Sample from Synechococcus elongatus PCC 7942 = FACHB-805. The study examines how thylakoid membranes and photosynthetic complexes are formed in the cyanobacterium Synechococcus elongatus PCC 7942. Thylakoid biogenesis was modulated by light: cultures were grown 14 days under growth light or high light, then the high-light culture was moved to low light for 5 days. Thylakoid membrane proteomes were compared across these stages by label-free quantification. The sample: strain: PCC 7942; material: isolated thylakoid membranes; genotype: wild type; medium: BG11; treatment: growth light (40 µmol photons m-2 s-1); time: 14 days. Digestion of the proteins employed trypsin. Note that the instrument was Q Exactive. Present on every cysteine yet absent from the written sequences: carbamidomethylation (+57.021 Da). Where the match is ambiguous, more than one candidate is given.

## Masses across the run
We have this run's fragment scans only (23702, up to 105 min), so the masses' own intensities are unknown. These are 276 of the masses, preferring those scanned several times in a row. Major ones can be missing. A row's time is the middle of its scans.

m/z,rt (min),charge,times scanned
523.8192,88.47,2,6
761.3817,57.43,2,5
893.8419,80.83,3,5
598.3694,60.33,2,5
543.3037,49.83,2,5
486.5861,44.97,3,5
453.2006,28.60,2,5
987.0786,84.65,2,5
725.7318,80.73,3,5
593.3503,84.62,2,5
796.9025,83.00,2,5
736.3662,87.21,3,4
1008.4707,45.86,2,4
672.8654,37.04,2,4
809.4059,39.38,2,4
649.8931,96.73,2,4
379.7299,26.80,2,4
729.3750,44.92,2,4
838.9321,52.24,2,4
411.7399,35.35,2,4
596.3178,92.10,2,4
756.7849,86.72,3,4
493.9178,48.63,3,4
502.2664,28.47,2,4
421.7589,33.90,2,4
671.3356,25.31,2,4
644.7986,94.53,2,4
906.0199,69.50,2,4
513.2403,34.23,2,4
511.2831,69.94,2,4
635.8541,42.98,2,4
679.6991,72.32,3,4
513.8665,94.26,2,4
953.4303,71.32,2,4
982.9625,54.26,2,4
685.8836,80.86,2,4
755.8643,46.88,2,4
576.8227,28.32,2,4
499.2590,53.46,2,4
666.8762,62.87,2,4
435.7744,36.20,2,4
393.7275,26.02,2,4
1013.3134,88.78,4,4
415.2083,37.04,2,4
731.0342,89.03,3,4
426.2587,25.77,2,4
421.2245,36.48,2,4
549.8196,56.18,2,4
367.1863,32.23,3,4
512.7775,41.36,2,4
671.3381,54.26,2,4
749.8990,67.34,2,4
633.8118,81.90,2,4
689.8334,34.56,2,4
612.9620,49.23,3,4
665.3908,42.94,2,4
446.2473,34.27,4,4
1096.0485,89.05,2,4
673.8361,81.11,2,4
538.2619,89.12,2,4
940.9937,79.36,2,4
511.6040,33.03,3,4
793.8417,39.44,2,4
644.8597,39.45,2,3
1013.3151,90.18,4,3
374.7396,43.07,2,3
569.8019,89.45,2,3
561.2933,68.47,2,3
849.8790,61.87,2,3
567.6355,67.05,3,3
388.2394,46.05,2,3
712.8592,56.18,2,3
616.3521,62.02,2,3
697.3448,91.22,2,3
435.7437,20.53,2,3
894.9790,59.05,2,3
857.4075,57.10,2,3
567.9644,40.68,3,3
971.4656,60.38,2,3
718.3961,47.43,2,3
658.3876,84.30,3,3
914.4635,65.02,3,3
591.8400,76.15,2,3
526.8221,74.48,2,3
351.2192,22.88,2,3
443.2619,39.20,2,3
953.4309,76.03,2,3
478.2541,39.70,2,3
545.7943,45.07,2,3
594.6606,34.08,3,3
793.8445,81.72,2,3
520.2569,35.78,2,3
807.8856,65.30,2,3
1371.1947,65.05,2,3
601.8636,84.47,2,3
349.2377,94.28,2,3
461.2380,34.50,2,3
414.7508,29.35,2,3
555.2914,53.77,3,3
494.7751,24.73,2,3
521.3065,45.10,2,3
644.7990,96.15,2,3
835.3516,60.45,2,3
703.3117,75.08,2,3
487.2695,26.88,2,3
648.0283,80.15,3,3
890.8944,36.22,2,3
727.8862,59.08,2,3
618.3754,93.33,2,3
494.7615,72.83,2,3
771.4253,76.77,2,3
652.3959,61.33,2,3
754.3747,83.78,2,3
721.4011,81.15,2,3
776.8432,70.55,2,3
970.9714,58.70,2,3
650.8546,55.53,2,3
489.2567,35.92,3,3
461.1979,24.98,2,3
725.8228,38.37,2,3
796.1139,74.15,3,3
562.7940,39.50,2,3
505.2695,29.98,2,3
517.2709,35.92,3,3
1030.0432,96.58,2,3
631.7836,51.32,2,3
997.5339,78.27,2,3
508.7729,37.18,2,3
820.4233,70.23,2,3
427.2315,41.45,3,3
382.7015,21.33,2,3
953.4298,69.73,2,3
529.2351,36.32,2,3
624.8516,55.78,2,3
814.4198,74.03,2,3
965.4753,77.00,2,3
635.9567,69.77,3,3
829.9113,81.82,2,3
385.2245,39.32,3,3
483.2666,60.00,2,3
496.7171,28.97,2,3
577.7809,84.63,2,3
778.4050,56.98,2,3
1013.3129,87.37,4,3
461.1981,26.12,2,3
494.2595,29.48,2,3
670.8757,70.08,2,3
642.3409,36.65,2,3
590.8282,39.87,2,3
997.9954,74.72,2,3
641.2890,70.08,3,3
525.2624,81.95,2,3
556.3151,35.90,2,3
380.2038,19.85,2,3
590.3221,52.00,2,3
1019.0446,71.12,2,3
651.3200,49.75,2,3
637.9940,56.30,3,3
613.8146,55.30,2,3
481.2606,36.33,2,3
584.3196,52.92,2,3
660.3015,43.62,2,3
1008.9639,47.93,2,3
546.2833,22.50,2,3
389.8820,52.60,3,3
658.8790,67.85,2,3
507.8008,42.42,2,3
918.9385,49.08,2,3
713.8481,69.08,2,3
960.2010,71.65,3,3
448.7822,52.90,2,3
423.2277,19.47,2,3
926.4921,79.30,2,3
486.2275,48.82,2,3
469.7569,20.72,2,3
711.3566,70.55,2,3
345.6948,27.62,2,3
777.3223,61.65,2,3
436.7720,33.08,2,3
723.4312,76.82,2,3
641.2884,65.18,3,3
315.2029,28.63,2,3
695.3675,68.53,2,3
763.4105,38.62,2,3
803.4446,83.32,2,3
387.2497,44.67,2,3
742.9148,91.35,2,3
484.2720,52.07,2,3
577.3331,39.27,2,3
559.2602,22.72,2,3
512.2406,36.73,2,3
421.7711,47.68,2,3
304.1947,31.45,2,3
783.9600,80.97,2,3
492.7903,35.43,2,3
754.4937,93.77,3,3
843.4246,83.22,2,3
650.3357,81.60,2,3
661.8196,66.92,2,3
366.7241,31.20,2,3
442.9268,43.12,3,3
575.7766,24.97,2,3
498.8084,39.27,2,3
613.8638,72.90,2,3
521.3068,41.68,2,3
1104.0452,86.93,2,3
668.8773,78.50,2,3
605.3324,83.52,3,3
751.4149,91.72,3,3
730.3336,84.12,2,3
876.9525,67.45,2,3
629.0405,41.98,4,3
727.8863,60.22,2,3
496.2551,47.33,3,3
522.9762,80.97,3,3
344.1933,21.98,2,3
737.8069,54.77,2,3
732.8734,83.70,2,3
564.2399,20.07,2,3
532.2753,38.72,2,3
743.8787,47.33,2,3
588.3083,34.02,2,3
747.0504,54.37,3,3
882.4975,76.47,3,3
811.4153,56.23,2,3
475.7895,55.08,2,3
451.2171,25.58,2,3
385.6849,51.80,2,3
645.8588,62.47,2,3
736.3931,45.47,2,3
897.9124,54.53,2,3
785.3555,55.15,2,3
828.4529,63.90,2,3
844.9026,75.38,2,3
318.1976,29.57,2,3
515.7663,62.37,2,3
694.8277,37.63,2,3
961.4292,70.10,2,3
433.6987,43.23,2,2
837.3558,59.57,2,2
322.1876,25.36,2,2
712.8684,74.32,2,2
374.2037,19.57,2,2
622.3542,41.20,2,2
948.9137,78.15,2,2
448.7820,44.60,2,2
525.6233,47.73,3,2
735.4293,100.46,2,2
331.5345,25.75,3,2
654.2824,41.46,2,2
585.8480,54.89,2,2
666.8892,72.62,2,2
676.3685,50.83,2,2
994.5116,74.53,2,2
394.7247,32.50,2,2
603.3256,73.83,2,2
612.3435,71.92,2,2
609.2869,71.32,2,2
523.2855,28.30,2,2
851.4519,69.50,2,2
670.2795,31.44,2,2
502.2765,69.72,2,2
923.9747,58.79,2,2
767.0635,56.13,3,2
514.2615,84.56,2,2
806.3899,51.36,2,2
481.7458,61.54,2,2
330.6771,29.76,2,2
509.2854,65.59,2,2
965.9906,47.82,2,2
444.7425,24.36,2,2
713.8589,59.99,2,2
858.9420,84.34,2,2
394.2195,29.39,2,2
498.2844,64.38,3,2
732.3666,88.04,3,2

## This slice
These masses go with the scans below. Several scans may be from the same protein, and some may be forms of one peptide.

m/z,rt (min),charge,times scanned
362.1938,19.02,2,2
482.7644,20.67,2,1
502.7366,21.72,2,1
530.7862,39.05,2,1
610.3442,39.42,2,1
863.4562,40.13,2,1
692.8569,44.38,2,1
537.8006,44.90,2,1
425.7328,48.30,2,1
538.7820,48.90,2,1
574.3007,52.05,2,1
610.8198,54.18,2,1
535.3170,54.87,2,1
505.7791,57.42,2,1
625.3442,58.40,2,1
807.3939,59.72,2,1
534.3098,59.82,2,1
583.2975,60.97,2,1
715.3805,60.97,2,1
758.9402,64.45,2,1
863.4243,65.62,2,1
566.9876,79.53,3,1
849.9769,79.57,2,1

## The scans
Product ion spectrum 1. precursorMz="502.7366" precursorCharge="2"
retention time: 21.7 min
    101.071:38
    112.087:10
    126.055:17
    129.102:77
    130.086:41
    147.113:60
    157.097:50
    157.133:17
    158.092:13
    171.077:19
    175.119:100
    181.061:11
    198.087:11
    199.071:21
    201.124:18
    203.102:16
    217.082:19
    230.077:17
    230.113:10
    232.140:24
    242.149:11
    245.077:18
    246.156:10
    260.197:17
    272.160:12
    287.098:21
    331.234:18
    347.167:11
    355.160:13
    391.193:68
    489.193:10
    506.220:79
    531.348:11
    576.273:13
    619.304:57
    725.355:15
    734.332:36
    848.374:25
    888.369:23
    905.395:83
Likeliest peptide: VGNDIDTDR
Chance of being right: 99%
Source protein: 3-isopropylmalate dehydratase small subunit (Synpcc7942_2548, Q31K41)
Identified fragments:
* 112.087 = imm(R-NH3)
* 129.102 = a2+
* 157.097 = b2+
* 158.092 = y1-NH3+
* 175.119 = y1+
* 199.071 = int. DT-H2O
* 217.082 = int. DT
* 230.077 = int. ND
* 287.098 = int. GND
* 391.193 = y3+
* 489.193 = y4-NH3+
* 506.220 = y4+
* 619.304 = y5+
* 734.332 = y6+
* 848.374 = y7+
* 888.369 = y8-NH3+
* 905.395 = y8+

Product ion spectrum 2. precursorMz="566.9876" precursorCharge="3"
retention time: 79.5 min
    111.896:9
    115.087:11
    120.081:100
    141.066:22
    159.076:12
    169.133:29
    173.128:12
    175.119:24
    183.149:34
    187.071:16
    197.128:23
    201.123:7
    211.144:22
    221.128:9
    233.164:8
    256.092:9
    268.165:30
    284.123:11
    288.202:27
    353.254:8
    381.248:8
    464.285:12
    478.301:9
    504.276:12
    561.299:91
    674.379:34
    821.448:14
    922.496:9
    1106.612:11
Likeliest peptide: ADPLPVALTFLGSELR
Chance of being right: 99%
Source protein: CobW C-terminal domain-containing protein (Synpcc7942_0956, Q31PN3)
Identified fragments:
* 120.081 = imm(F)
* 159.076 = a2+
* 169.133 = int. PV-CO
* 175.119 = y1+
* 183.149 = int. PL-CO
* 187.071 = b2+
* 197.128 = int. PV
* 211.144 = int. PL
* 268.165 = int. PVA
* 284.123 = b3+
* 288.202 = y2+
* 381.248 = int. LPVA
* 478.301 = int. PLPVA
* 504.276 = y4+
* 561.299 = y5+
* 674.379 = y6+
* 821.448 = y7+
* 922.496 = y8+
* 1106.612 = y10+

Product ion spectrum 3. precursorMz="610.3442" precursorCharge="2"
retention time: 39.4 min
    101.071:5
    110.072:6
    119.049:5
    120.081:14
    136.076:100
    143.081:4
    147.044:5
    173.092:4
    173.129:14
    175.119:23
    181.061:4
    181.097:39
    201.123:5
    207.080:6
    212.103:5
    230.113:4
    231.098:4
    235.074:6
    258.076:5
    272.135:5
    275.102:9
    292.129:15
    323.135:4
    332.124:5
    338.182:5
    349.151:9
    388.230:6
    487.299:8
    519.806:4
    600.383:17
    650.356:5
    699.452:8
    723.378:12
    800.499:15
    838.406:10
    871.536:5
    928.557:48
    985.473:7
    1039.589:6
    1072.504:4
Likeliest peptide: YQGATVLVVNR
Chance of being right: 99%
Source protein: 3-isopropylmalate dehydratase small subunit (Synpcc7942_2548, Q31K41)
Identified fragments:
* 101.071 = imm(Q)
* 136.076 = imm(Y)
* 173.092 = int. AT
* 173.129 = int. TV-CO
* 175.119 = y1+
* 201.123 = int. TV
* 212.103 = int. GAT-H2O
* 230.113 = int. GAT
* 272.135 = y2-NH3+
* 275.102 = b2-NH3+
* 292.129 = b2+
* 332.124 = b3-NH3+
* 349.151 = b3+
* 388.230 = y3+
* 487.299 = y4+
* 519.806 = y10-H2O++
* 600.383 = y5+
* 699.452 = y6+
* 800.499 = y7+
* 871.536 = y8+
* 928.557 = y9+
* 1039.589 = y10-NH3+

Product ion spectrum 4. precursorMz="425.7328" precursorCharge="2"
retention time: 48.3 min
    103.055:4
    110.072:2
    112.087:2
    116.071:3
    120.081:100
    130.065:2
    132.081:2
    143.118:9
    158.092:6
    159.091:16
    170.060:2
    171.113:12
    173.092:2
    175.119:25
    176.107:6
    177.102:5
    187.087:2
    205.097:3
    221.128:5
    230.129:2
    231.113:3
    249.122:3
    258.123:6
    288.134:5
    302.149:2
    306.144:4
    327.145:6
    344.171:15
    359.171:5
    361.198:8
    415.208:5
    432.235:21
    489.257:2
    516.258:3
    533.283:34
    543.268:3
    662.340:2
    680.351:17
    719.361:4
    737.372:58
Likeliest peptide: LGFTAWR
Chance of being right: 99%
Source protein: Uncharacterized protein (Synpcc7942_0362, Q31RC5)
Identified fragments:
* 112.087 = imm(R-NH3)
* 120.081 = imm(F)
* 143.118 = a2+
* 158.092 = y1-NH3+
* 159.091 = imm(W)
* 171.113 = b2+
* 173.092 = int. TA
* 175.119 = y1+
* 177.102 = int. GF-CO
* 205.097 = int. GF
* 221.128 = int. FT-CO
* 230.129 = int. AW-CO
* 231.113 = int. FT-H2O
* 249.122 = int. FT
* 258.123 = int. AW
* 288.134 = int. GFT-H2O
* 306.144 = int. GFT
* 344.171 = y2-NH3+
* 359.171 = int. TAW
* 361.198 = y2+
* 415.208 = y3-NH3+
* 432.235 = y3+
* 516.258 = y4-NH3+
* 533.283 = y4+
* 662.340 = y5-H2O+
* 680.351 = y5+
* 719.361 = y6-H2O+
* 737.372 = y6+

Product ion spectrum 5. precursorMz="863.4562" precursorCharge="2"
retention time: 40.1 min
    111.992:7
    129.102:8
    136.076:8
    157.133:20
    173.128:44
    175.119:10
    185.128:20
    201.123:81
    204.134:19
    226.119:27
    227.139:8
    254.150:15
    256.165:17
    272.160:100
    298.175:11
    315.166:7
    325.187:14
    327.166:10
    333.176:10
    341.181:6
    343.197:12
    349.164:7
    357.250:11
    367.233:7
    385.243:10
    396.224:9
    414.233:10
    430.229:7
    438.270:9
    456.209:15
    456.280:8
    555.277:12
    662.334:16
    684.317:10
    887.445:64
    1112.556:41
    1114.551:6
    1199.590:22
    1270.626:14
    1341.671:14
Likeliest peptide: SLAIAASPQPQTEVEGK
Chance of being right: 99%
Source protein: Uncharacterized protein (Synpcc7942_0155, Q31RY2)
Identified fragments:
* 129.102 = y1-H2O+
* 157.133 = int. LA-CO
* 173.128 = a2+
* 185.128 = int. LA
* 201.123 = b2+
* 204.134 = y2+
* 226.119 = int. PQ
* 254.150 = b3-H2O+
* 256.165 = int. AIA
* 272.160 = b3+
* 315.166 = y3-H2O+
* 327.166 = int. PQT
* 333.176 = y3+
* 343.197 = int. IAAS
* 357.250 = a4+
* 367.233 = b4-H2O+
* 385.243 = b4+
* 414.233 = y4-H2O+
* 438.270 = b5-H2O+
* 456.209 = int. PQTE
* 456.280 = b5+
* 555.277 = int. PQTEV
* 662.334 = y6+
* 684.317 = int. PQTEVE
* 887.445 = y8+
* 1112.556 = y10+
* 1199.590 = y11+
* 1270.626 = y12+
* 1341.671 = y13+

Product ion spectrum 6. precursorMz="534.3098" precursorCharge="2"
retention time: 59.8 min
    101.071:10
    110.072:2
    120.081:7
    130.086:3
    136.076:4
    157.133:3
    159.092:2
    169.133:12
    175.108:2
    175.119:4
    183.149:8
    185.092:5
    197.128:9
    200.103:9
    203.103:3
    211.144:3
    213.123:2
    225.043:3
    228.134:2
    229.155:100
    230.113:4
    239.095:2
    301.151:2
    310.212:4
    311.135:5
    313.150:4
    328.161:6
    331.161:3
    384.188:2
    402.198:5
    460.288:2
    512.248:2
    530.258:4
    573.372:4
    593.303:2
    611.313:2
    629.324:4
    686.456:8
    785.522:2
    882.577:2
Likeliest peptide: TTQAQVPLPL
Chance of being right: 99%
Source protein: CobW C-terminal domain-containing protein (Synpcc7942_0956, Q31PN3)
Identified fragments:
* 101.071 = imm(Q)
* 169.133 = int. VP-CO
* 175.108 = a2+
* 185.092 = b2-H2O+
* 197.128 = int. VP
* 200.103 = int. QA
* 203.103 = b2+
* 211.144 = y2-H2O+
* 228.134 = int. QV
* 229.155 = y2+
* 230.113 = int. TQ
* 301.151 = int. TQA
* 310.212 = int. VPL
* 313.150 = b3-H2O+
* 328.161 = int. QAQ
* 331.161 = b3+
* 384.188 = b4-H2O+
* 402.198 = b4+
* 512.248 = b5-H2O+
* 530.258 = b5+
* 611.313 = b6-H2O+
* 629.324 = b6+

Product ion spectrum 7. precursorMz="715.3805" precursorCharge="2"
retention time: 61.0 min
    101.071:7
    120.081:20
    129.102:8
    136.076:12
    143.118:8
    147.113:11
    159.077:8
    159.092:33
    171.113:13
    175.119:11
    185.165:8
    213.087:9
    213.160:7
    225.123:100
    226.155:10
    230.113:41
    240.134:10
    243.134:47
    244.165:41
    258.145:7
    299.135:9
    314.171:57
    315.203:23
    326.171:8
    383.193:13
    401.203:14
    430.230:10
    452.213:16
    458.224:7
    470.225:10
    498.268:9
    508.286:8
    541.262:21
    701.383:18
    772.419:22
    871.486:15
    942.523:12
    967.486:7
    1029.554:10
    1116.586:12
Likeliest peptide: [Acetyl]-TVASSAVASALDAPK
Chance of being right: 99%
Source protein: CobW C-terminal domain-containing protein (Synpcc7942_0956, Q31PN3)
Identified fragments:
* 129.102 = y1-H2O+
* 143.118 = int. VA-CO
* 147.113 = y1+
* 159.077 = int. AS
* 171.113 = int. VA
* 225.123 = b2-H2O+
* 226.155 = y2-H2O+
* 230.113 = int. ASA
* 240.134 = int. VAS-H2O
* 243.134 = b2+
* 244.165 = y2+
* 258.145 = int. VAS
* 314.171 = b3+
* 315.203 = y3+
* 383.193 = b4-H2O+
* 401.203 = b4+
* 430.230 = y4+
* 470.225 = b5-H2O+
* 541.262 = b6-H2O+
* 701.383 = y7+
* 772.419 = y8+
* 871.486 = y9+
* 942.523 = y10+
* 1029.554 = y11+
* 1116.586 = y12+

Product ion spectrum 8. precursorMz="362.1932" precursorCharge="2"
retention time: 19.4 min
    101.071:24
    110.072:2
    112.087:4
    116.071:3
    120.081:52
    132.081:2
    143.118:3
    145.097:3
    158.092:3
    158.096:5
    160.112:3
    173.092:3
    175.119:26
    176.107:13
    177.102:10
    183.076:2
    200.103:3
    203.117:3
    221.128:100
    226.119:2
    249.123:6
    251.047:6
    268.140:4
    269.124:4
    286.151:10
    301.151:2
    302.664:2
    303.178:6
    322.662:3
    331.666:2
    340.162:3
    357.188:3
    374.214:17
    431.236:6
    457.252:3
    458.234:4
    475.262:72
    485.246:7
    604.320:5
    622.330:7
Likeliest peptide: no peptide assigned

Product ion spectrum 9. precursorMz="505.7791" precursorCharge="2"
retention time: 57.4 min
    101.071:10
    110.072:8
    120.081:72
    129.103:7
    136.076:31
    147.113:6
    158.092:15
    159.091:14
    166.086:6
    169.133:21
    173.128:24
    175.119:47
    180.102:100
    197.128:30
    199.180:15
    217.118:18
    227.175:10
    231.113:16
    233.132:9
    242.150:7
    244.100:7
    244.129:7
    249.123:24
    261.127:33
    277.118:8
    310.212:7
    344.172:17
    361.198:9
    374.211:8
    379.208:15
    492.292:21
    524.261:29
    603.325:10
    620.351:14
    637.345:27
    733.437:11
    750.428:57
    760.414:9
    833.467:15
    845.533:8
Likeliest peptide: LM[Oxidation]LIYWR
Chance of being right: 99%
Source protein: Uncharacterized protein (Synpcc7942_0362, Q31RC5)
Identified fragments:
* 136.076 = imm(Y)
* 158.092 = y1-NH3+
* 159.091 = imm(W)
* 175.119 = y1+
* 197.128 = b2-CH4SO+
* 233.132 = a2+
* 261.127 = b2+
* 310.212 = b3-CH4SO+
* 344.172 = y2-NH3+
* 361.198 = y2+
* 374.211 = b3+
* 524.261 = y3+
* 637.345 = y4+
* 750.428 = y5+
* 833.467 = y6-CH4SO+

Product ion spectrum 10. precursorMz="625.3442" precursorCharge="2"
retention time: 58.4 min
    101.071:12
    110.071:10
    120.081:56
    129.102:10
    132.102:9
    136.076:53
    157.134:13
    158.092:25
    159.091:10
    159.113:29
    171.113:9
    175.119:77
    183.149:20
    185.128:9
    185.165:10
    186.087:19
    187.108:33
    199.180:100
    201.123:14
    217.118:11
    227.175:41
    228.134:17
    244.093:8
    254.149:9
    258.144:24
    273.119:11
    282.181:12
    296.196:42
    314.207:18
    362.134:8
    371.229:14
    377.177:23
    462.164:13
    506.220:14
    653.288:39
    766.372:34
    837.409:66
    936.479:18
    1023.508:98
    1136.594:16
Likeliest peptide: ILSVALFESDR
Chance of being right: 99%
Source protein: CobW C-terminal domain-containing protein (Synpcc7942_0956, Q31PN3)
Identified fragments:
* 120.081 = imm(F)
* 157.134 = int. AL-CO
* 158.092 = y1-NH3+
* 159.113 = int. SV-CO
* 171.113 = int. VA
* 175.119 = y1+
* 185.128 = int. AL
* 187.108 = int. SV
* 199.180 = a2+
* 201.123 = int. LS
* 227.175 = b2+
* 258.144 = int. SVA
* 273.119 = y2-NH3+
* 296.196 = b3-H2O+
* 314.207 = b3+
* 371.229 = int. LSVA
* 377.177 = y3+
* 506.220 = y4+
* 653.288 = y5+
* 766.372 = y6+
* 837.409 = y7+
* 936.479 = y8+
* 1023.508 = y9+
* 1136.594 = y10+

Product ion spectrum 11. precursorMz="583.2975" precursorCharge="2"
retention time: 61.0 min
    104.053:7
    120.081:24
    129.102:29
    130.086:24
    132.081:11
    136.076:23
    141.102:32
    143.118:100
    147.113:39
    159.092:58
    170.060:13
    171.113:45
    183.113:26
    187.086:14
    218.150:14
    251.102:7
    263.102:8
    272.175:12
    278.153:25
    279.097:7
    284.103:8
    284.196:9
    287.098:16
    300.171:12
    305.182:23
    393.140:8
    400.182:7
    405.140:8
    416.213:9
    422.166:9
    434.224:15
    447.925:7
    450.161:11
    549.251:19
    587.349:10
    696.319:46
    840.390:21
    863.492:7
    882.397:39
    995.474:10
Likeliest peptide: GILWFDESAK
Chance of being right: 99%
Source protein: CobW C-terminal domain-containing protein (Synpcc7942_0956, Q31PN3)
Identified fragments:
* 120.081 = imm(F)
* 129.102 = y1-H2O+
* 130.086 = y1-NH3+
* 143.118 = a2+
* 147.113 = y1+
* 159.092 = imm(W)
* 171.113 = b2+
* 218.150 = y2+
* 263.102 = int. FD
* 272.175 = int. LW-CO
* 284.196 = b3+
* 300.171 = int. LW
* 305.182 = y3+
* 416.213 = y4-H2O+
* 434.224 = y4+
* 549.251 = y5+
* 696.319 = y6+
* 882.397 = y7+
* 995.474 = y8+

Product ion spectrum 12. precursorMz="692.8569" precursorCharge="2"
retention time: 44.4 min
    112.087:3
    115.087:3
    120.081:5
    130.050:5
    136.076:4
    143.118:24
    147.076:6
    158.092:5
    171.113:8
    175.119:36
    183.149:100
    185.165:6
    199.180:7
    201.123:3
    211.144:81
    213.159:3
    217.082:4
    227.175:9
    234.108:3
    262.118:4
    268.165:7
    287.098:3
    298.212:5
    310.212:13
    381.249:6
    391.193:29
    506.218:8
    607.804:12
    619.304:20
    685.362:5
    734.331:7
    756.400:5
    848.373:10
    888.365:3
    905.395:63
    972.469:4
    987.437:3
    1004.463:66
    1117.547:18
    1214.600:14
Compared with scan 1, this peptide measures about 380.24 Da heavier. Recurring here: scan 1's y1+, y3+, y4+, y5+, y6+, y7+ and y8+.
Likeliest peptide: AVPLVGNDIDTDR
Chance of being right: 99%
Source protein: 3-isopropylmalate dehydratase small subunit (Synpcc7942_2548, Q31K41)
Identified fragments:
* 112.087 = imm(R-NH3)
* 143.118 = a2+
* 158.092 = y1-NH3+
* 171.113 = b2+
* 175.119 = y1+
* 183.149 = int. PL-CO
* 185.165 = int. LV-CO
* 211.144 = int. PL
* 213.159 = int. LV
* 217.082 = int. DT
* 268.165 = b3+
* 287.098 = int. GND
* 310.212 = int. VPL
* 381.249 = b4+
* 391.193 = y3+
* 506.218 = y4+
* 607.804 = y11++
* 619.304 = y5+
* 734.331 = y6+
* 848.373 = y7+
* 888.365 = y8-NH3+
* 905.395 = y8+
* 987.437 = y9-NH3+
* 1004.463 = y9+
* 1117.547 = y10+
* 1214.600 = y11+

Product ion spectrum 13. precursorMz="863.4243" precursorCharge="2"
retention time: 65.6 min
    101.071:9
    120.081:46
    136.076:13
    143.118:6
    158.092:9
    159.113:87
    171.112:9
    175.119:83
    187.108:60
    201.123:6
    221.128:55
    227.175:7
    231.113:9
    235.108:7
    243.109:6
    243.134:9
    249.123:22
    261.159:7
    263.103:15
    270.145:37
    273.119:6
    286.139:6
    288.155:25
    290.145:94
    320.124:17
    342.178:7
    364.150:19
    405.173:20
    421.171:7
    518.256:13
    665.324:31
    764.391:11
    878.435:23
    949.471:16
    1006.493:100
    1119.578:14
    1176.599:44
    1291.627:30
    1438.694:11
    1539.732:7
Likeliest peptide: SVTFDGLGANVFIDDR
Chance of being right: 99%
Source protein: 3-isopropylmalate dehydratase small subunit (Synpcc7942_2548, Q31K41)
Identified fragments:
* 120.081 = imm(F)
* 143.118 = int. GL-CO
* 158.092 = y1-NH3+
* 159.113 = a2+
* 171.112 = int. GL
* 175.119 = y1+
* 187.108 = b2+
* 201.123 = int. VT
* 221.128 = int. TF-CO
* 231.113 = int. TF-H2O
* 235.108 = int. FD-CO
* 243.109 = int. GAN
* 249.123 = int. TF
* 261.159 = int. FI
* 263.103 = int. FD
* 270.145 = b3-H2O+
* 273.119 = y2-NH3+
* 286.139 = int. DGL
* 288.155 = b3+
* 290.145 = y2+
* 320.124 = int. FDG
* 342.178 = int. GANV
* 364.150 = int. TFD
* 405.173 = y3+
* 421.171 = int. TFDG
* 518.256 = y4+
* 665.324 = y5+
* 764.391 = y6+
* 878.435 = y7+
* 949.471 = y8+
* 1006.493 = y9+
* 1119.578 = y10+
* 1176.599 = y11+
* 1291.627 = y12+
* 1438.694 = y13+
* 1539.732 = y14+

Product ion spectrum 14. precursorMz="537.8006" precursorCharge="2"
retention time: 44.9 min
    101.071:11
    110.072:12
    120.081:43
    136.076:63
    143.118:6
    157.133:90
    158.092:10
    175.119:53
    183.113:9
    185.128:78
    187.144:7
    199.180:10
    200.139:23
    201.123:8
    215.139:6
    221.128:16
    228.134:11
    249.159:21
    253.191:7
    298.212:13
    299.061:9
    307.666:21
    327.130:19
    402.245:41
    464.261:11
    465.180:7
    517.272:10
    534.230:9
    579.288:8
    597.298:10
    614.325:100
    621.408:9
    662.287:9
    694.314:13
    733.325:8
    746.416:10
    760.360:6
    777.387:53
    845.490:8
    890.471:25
Likeliest peptide: ALIYPDNLR
Chance of being right: 99%
Source protein: Glycine cleavage system H protein (gcvH, Q31LJ3)
Identified fragments:
* 136.076 = imm(Y)
* 157.133 = a2+
* 158.092 = y1-NH3+
* 175.119 = y1+
* 185.128 = b2+
* 200.139 = int. NL-CO
* 228.134 = int. NL
* 298.212 = b3+
* 307.666 = y5++
* 327.130 = int. PDN
* 402.245 = y3+
* 517.272 = y4+
* 597.298 = y5-NH3+
* 614.325 = y5+
* 760.360 = y6-NH3+
* 777.387 = y6+
* 890.471 = y7+

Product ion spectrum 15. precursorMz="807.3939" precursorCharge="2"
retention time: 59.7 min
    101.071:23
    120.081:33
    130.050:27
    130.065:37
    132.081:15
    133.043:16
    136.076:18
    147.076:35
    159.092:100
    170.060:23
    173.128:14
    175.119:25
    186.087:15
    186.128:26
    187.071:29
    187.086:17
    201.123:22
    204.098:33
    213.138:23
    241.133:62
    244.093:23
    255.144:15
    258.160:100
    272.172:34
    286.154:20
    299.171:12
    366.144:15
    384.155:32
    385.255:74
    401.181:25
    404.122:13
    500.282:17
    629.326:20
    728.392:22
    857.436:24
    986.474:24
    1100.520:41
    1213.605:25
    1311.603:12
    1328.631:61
Likeliest peptide: WVDLNEEVEDLPR
Chance of being right: 99%
Source protein: Uncharacterized protein (Synpcc7942_0362, Q31RC5)
Identified fragments:
* 159.092 = imm(W)
* 175.119 = y1+
* 244.093 = int. NE
* 255.144 = y2-NH3+
* 258.160 = a2+
* 272.172 = y2+
* 286.154 = b2+
* 385.255 = y3+
* 401.181 = b3+
* 500.282 = y4+
* 629.326 = y5+
* 728.392 = y6+
* 857.436 = y7+
* 986.474 = y8+
* 1100.520 = y9+
* 1213.605 = y10+
* 1311.603 = y11-NH3+
* 1328.631 = y11+

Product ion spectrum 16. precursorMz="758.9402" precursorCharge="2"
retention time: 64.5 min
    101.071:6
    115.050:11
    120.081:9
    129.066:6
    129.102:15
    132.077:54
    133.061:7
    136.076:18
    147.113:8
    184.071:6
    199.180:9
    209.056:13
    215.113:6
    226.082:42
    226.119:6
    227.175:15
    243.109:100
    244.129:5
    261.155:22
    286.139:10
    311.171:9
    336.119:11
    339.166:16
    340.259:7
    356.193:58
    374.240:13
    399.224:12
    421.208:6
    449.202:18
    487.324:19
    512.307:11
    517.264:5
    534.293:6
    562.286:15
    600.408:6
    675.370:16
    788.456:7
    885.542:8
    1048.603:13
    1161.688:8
Likeliest peptide: NQLLYGDIILLNK
Chance of being right: 99%
Source protein: CobW C-terminal domain-containing protein (Synpcc7942_0956, Q31PN3)
Identified fragments:
* 101.071 = imm(Q)
* 129.102 = y1-H2O+
* 136.076 = imm(Y)
* 147.113 = y1+
* 199.180 = int. LL-CO
* 215.113 = a2+
* 226.082 = b2-NH3+
* 227.175 = int. LL
* 243.109 = b2+
* 244.129 = y2-NH3+
* 261.155 = y2+
* 286.139 = int. GDI
* 336.119 = int. YGD
* 339.166 = b3-NH3+
* 340.259 = int. IIL
* 356.193 = b3+
* 374.240 = y3+
* 399.224 = int. GDII
* 449.202 = int. LYGD
* 487.324 = y4+
* 600.408 = y5+
* 885.542 = y8+
* 1048.603 = y9+
* 1161.688 = y10+

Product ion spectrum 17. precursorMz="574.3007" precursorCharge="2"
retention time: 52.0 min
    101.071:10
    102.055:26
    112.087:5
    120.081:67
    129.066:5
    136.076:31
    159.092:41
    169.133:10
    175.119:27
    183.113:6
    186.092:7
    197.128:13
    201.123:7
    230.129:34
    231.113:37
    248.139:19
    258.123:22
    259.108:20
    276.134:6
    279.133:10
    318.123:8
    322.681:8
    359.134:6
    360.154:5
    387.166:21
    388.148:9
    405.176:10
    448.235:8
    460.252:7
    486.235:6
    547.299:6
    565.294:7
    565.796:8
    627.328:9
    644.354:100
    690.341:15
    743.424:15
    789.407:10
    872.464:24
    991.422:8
Likeliest peptide: QFEVPVLCR
Chance of being right: 99%
Source protein: Glutaredoxin 2 (Synpcc7942_1485, Q31N54)
Identified fragments:
* 101.071 = a1+
* 102.055 = imm(E)
* 112.087 = imm(R-NH3)
* 120.081 = imm(F)
* 169.133 = int. VP-CO
* 175.119 = y1+
* 197.128 = int. VP
* 248.139 = a2+
* 258.123 = b2-H2O+
* 259.108 = b2-NH3+
* 276.134 = b2+
* 318.123 = y2-NH3+
* 322.681 = y5++
* 387.166 = b3-H2O+
* 388.148 = b3-NH3+
* 405.176 = b3+
* 448.235 = y3+
* 486.235 = b4-H2O+
* 547.299 = y4+
* 565.294 = prec-H2O++
* 565.796 = prec-H2O++ M+1
* 627.328 = y5-NH3+
* 644.354 = y5+
* 743.424 = y6+
* 872.464 = y7+

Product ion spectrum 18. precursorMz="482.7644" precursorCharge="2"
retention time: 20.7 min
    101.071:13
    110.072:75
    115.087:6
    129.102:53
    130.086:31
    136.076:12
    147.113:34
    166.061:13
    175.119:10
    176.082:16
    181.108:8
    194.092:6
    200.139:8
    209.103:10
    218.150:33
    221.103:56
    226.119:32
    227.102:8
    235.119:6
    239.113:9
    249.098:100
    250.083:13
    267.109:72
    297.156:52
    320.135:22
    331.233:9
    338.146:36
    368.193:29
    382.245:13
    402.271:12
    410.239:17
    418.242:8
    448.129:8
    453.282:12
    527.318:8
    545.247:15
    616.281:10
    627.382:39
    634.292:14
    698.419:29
Likeliest peptide: EHAPQAIAK
Chance of being right: 99%
Source protein: 3-isopropylmalate dehydratase small subunit (Synpcc7942_2548, Q31K41)
Identified fragments:
* 101.071 = imm(Q)
* 110.072 = imm(H)
* 129.102 = y1-H2O+
* 130.086 = y1-NH3+
* 147.113 = y1+
* 181.108 = int. HA-CO
* 200.139 = y2-H2O+
* 209.103 = int. HA
* 218.150 = y2+
* 226.119 = int. PQ
* 239.113 = a2+
* 249.098 = b2-H2O+
* 267.109 = b2+
* 297.156 = int. APQ
* 320.135 = b3-H2O+
* 331.233 = y3+
* 338.146 = b3+
* 368.193 = int. APQA
* 402.271 = y4+
* 410.239 = int. PQAI
* 418.242 = y8++
* 545.247 = b5-H2O+
* 616.281 = b6-H2O+
* 627.382 = y6+
* 634.292 = b6+
* 698.419 = y7+

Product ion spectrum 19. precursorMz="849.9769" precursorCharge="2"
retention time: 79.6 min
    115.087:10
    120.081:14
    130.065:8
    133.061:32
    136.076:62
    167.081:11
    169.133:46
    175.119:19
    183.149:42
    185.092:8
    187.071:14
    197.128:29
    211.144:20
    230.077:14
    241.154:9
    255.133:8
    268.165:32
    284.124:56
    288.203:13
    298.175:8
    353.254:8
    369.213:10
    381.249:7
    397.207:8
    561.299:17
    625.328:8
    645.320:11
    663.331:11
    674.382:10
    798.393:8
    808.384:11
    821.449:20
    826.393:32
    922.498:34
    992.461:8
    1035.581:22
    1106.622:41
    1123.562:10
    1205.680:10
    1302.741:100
Same neutral mass as scan 2, in a different charge state and at about the same time. Recurring here: that scan's b3+, y1+, y2+, y5+, y6+, y7+, y8+ and y10+.
Likeliest peptide: ADPLPVALTFLGSELR
Chance of being right: 99%
Source protein: CobW C-terminal domain-containing protein (Synpcc7942_0956, Q31PN3)
Identified fragments:
* 120.081 = imm(F)
* 169.133 = int. PV-CO
* 175.119 = y1+
* 183.149 = int. PL-CO
* 187.071 = b2+
* 197.128 = int. PV
* 211.144 = int. PL
* 268.165 = int. PVA
* 284.124 = b3+
* 288.203 = y2+
* 369.213 = a4+
* 381.249 = int. LPVA
* 397.207 = b4+
* 561.299 = y5+
* 674.382 = y6+
* 821.449 = y7+
* 922.498 = y8+
* 1035.581 = y9+
* 1106.622 = y10+
* 1205.680 = y11+
* 1302.741 = y12+

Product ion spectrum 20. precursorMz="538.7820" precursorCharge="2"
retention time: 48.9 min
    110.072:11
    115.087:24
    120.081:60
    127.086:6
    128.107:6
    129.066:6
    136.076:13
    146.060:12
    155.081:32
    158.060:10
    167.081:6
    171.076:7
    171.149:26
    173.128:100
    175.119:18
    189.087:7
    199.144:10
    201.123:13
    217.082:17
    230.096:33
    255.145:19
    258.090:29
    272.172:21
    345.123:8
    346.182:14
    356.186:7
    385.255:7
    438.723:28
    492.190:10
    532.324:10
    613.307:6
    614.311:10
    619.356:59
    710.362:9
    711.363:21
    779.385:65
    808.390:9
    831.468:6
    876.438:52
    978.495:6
Likeliest peptide: SLPCSFLPR
Chance of being right: 99%
Source protein: Uncharacterized protein (Synpcc7942_0362, Q31RC5)
Identified fragments:
* 120.081 = imm(F)
* 173.128 = a2+
* 175.119 = y1+
* 201.123 = b2+
* 230.096 = int. PC-CO
* 255.145 = y2-NH3+
* 258.090 = int. PC
* 272.172 = y2+
* 345.123 = int. PCS
* 385.255 = y3+
* 438.723 = y7++
* 492.190 = int. PCSF
* 532.324 = y4+
* 619.356 = y5+
* 779.385 = y6+
* 876.438 = y7+

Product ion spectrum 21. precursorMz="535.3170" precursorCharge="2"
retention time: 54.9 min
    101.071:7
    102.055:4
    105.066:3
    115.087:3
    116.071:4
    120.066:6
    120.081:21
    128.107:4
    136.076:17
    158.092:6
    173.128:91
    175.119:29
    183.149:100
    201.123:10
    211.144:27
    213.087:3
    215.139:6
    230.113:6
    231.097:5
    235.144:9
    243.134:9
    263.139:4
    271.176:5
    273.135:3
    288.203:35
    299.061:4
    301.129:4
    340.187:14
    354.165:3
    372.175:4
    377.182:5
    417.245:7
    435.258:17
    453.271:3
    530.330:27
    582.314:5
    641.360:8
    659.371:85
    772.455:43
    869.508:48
Likeliest peptide: SLPIELEIR
Chance of being right: 99%
Source protein: Glutaredoxin 2 (Synpcc7942_1485, Q31N54)
Identified fragments:
* 102.055 = imm(E)
* 158.092 = y1-NH3+
* 173.128 = a2+
* 175.119 = y1+
* 183.149 = int. LP-CO
* 201.123 = b2+
* 211.144 = int. LP
* 215.139 = int. IE-CO
* 243.134 = int. IE
* 271.176 = y2-NH3+
* 288.203 = y2+
* 340.187 = int. PIE
* 354.165 = int. ELE-H2O
* 372.175 = int. ELE
* 417.245 = y3+
* 435.258 = y7++
* 453.271 = int. LPIE
* 530.330 = y4+
* 582.314 = int. PIELE
* 641.360 = y5-H2O+
* 659.371 = y5+
* 772.455 = y6+
* 869.508 = y7+

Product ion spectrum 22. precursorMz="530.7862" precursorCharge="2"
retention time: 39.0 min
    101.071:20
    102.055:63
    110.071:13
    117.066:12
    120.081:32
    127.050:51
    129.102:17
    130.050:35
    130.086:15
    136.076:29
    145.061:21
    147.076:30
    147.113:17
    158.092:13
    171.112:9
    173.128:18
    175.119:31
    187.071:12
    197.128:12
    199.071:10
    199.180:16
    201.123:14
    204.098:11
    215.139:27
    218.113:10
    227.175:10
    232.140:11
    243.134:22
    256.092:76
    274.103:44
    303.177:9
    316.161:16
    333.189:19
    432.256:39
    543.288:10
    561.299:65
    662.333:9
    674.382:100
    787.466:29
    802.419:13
Likeliest peptide: GSEILEVTGR
Chance of being right: 99%
Source protein: 3-isopropylmalate dehydratase small subunit (Synpcc7942_2548, Q31K41)
Identified fragments:
* 102.055 = imm(E)
* 117.066 = a2+
* 127.050 = b2-H2O+
* 145.061 = b2+
* 158.092 = y1-NH3+
* 173.128 = int. VT-CO
* 175.119 = y1+
* 199.180 = int. IL-CO
* 201.123 = int. VT
* 215.139 = int. EI-CO
* 227.175 = int. IL
* 232.140 = y2+
* 243.134 = int. EI
* 256.092 = b3-H2O+
* 274.103 = b3+
* 316.161 = y3-NH3+
* 333.189 = y3+
* 432.256 = y4+
* 543.288 = y5-H2O+
* 561.299 = y5+
* 674.382 = y6+
* 787.466 = y7+

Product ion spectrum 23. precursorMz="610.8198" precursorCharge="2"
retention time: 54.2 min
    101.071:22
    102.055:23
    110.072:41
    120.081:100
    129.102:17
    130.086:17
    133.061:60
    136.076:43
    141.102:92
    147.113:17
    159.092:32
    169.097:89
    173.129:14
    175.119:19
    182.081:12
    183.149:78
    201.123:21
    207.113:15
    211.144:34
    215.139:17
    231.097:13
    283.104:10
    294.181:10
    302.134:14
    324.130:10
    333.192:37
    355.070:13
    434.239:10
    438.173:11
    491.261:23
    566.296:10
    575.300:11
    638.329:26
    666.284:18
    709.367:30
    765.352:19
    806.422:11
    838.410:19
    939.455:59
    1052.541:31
Likeliest peptide: no confident match

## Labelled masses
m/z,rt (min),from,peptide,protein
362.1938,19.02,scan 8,unknown,-
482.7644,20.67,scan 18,EHAPQAIAK,3-isopropylmalate dehydratase small subunit (Q31K41)
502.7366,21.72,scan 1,VGNDIDTDR,3-isopropylmalate dehydratase small subunit (Q31K41)
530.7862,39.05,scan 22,GSEILEVTGR,3-isopropylmalate dehydratase small subunit (Q31K41)
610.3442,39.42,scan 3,YQGATVLVVNR,3-isopropylmalate dehydratase small subunit (Q31K41)
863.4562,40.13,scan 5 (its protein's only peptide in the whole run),SLAIAASPQPQTEVEGK,Uncharacterized protein (Q31RY2) (rests on one peptide)
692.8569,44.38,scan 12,AVPLVGNDIDTDR,3-isopropylmalate dehydratase small subunit (Q31K41)
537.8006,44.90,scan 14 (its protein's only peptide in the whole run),ALIYPDNLR,gcvH (rests on one peptide)
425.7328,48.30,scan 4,LGFTAWR,Uncharacterized protein (Q31RC5)
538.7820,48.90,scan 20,SLPCSFLPR,Uncharacterized protein (Q31RC5)
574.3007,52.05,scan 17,QFEVPVLCR,Glutaredoxin 2 (Q31N54)
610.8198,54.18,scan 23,unknown,-
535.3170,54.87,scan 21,SLPIELEIR,Glutaredoxin 2 (Q31N54)
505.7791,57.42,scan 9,LM[Oxidation]LIYWR,Uncharacterized protein (Q31RC5)
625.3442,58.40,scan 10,ILSVALFESDR,CobW C-terminal domain-containing protein (Q31PN3)
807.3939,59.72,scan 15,WVDLNEEVEDLPR,Uncharacterized protein (Q31RC5)
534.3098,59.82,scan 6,TTQAQVPLPL,CobW C-terminal domain-containing protein (Q31PN3)
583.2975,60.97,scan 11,GILWFDESAK,CobW C-terminal domain-containing protein (Q31PN3)
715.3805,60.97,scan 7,[Acetyl]-TVASSAVASALDAPK,CobW C-terminal domain-containing protein (Q31PN3)
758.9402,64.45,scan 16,NQLLYGDIILLNK,CobW C-terminal domain-containing protein (Q31PN3)
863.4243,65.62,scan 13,SVTFDGLGANVFIDDR,3-isopropylmalate dehydratase small subunit (Q31K41)
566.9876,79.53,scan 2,ADPLPVALTFLGSELR,CobW C-terminal domain-containing protein (Q31PN3)
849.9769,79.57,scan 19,ADPLPVALTFLGSELR,CobW C-terminal domain-containing protein (Q31PN3)

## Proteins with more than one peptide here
- Scans 1, 3, 12, 13, 18 and 22: 6 peptides of 3-isopropylmalate dehydratase small subunit (Synpcc7942_2548, Q31K41). These scans cover residues 2-24, 33-48, 62-72 and 81-89 of its 202 residues.
- Scans 2, 6, 7, 10, 11, 16 and 19: 6 peptides of CobW C-terminal domain-containing protein (Synpcc7942_0956, Q31PN3). These scans cover residues 2-16, 113-128, 157-169, 197-217 and 312-321 of its 380 residues.
- Scans 4, 9, 15 and 20: 4 peptides of Uncharacterized protein (Synpcc7942_0362, Q31RC5). These scans cover residues 44-50, 87-99, 105-111 and 128-136 of its 199 residues.
- Scans 17 and 21: 2 peptides of Glutaredoxin 2 (Synpcc7942_1485, Q31N54). These scans cover residues 26-34 and 47-55 of its 88 residues.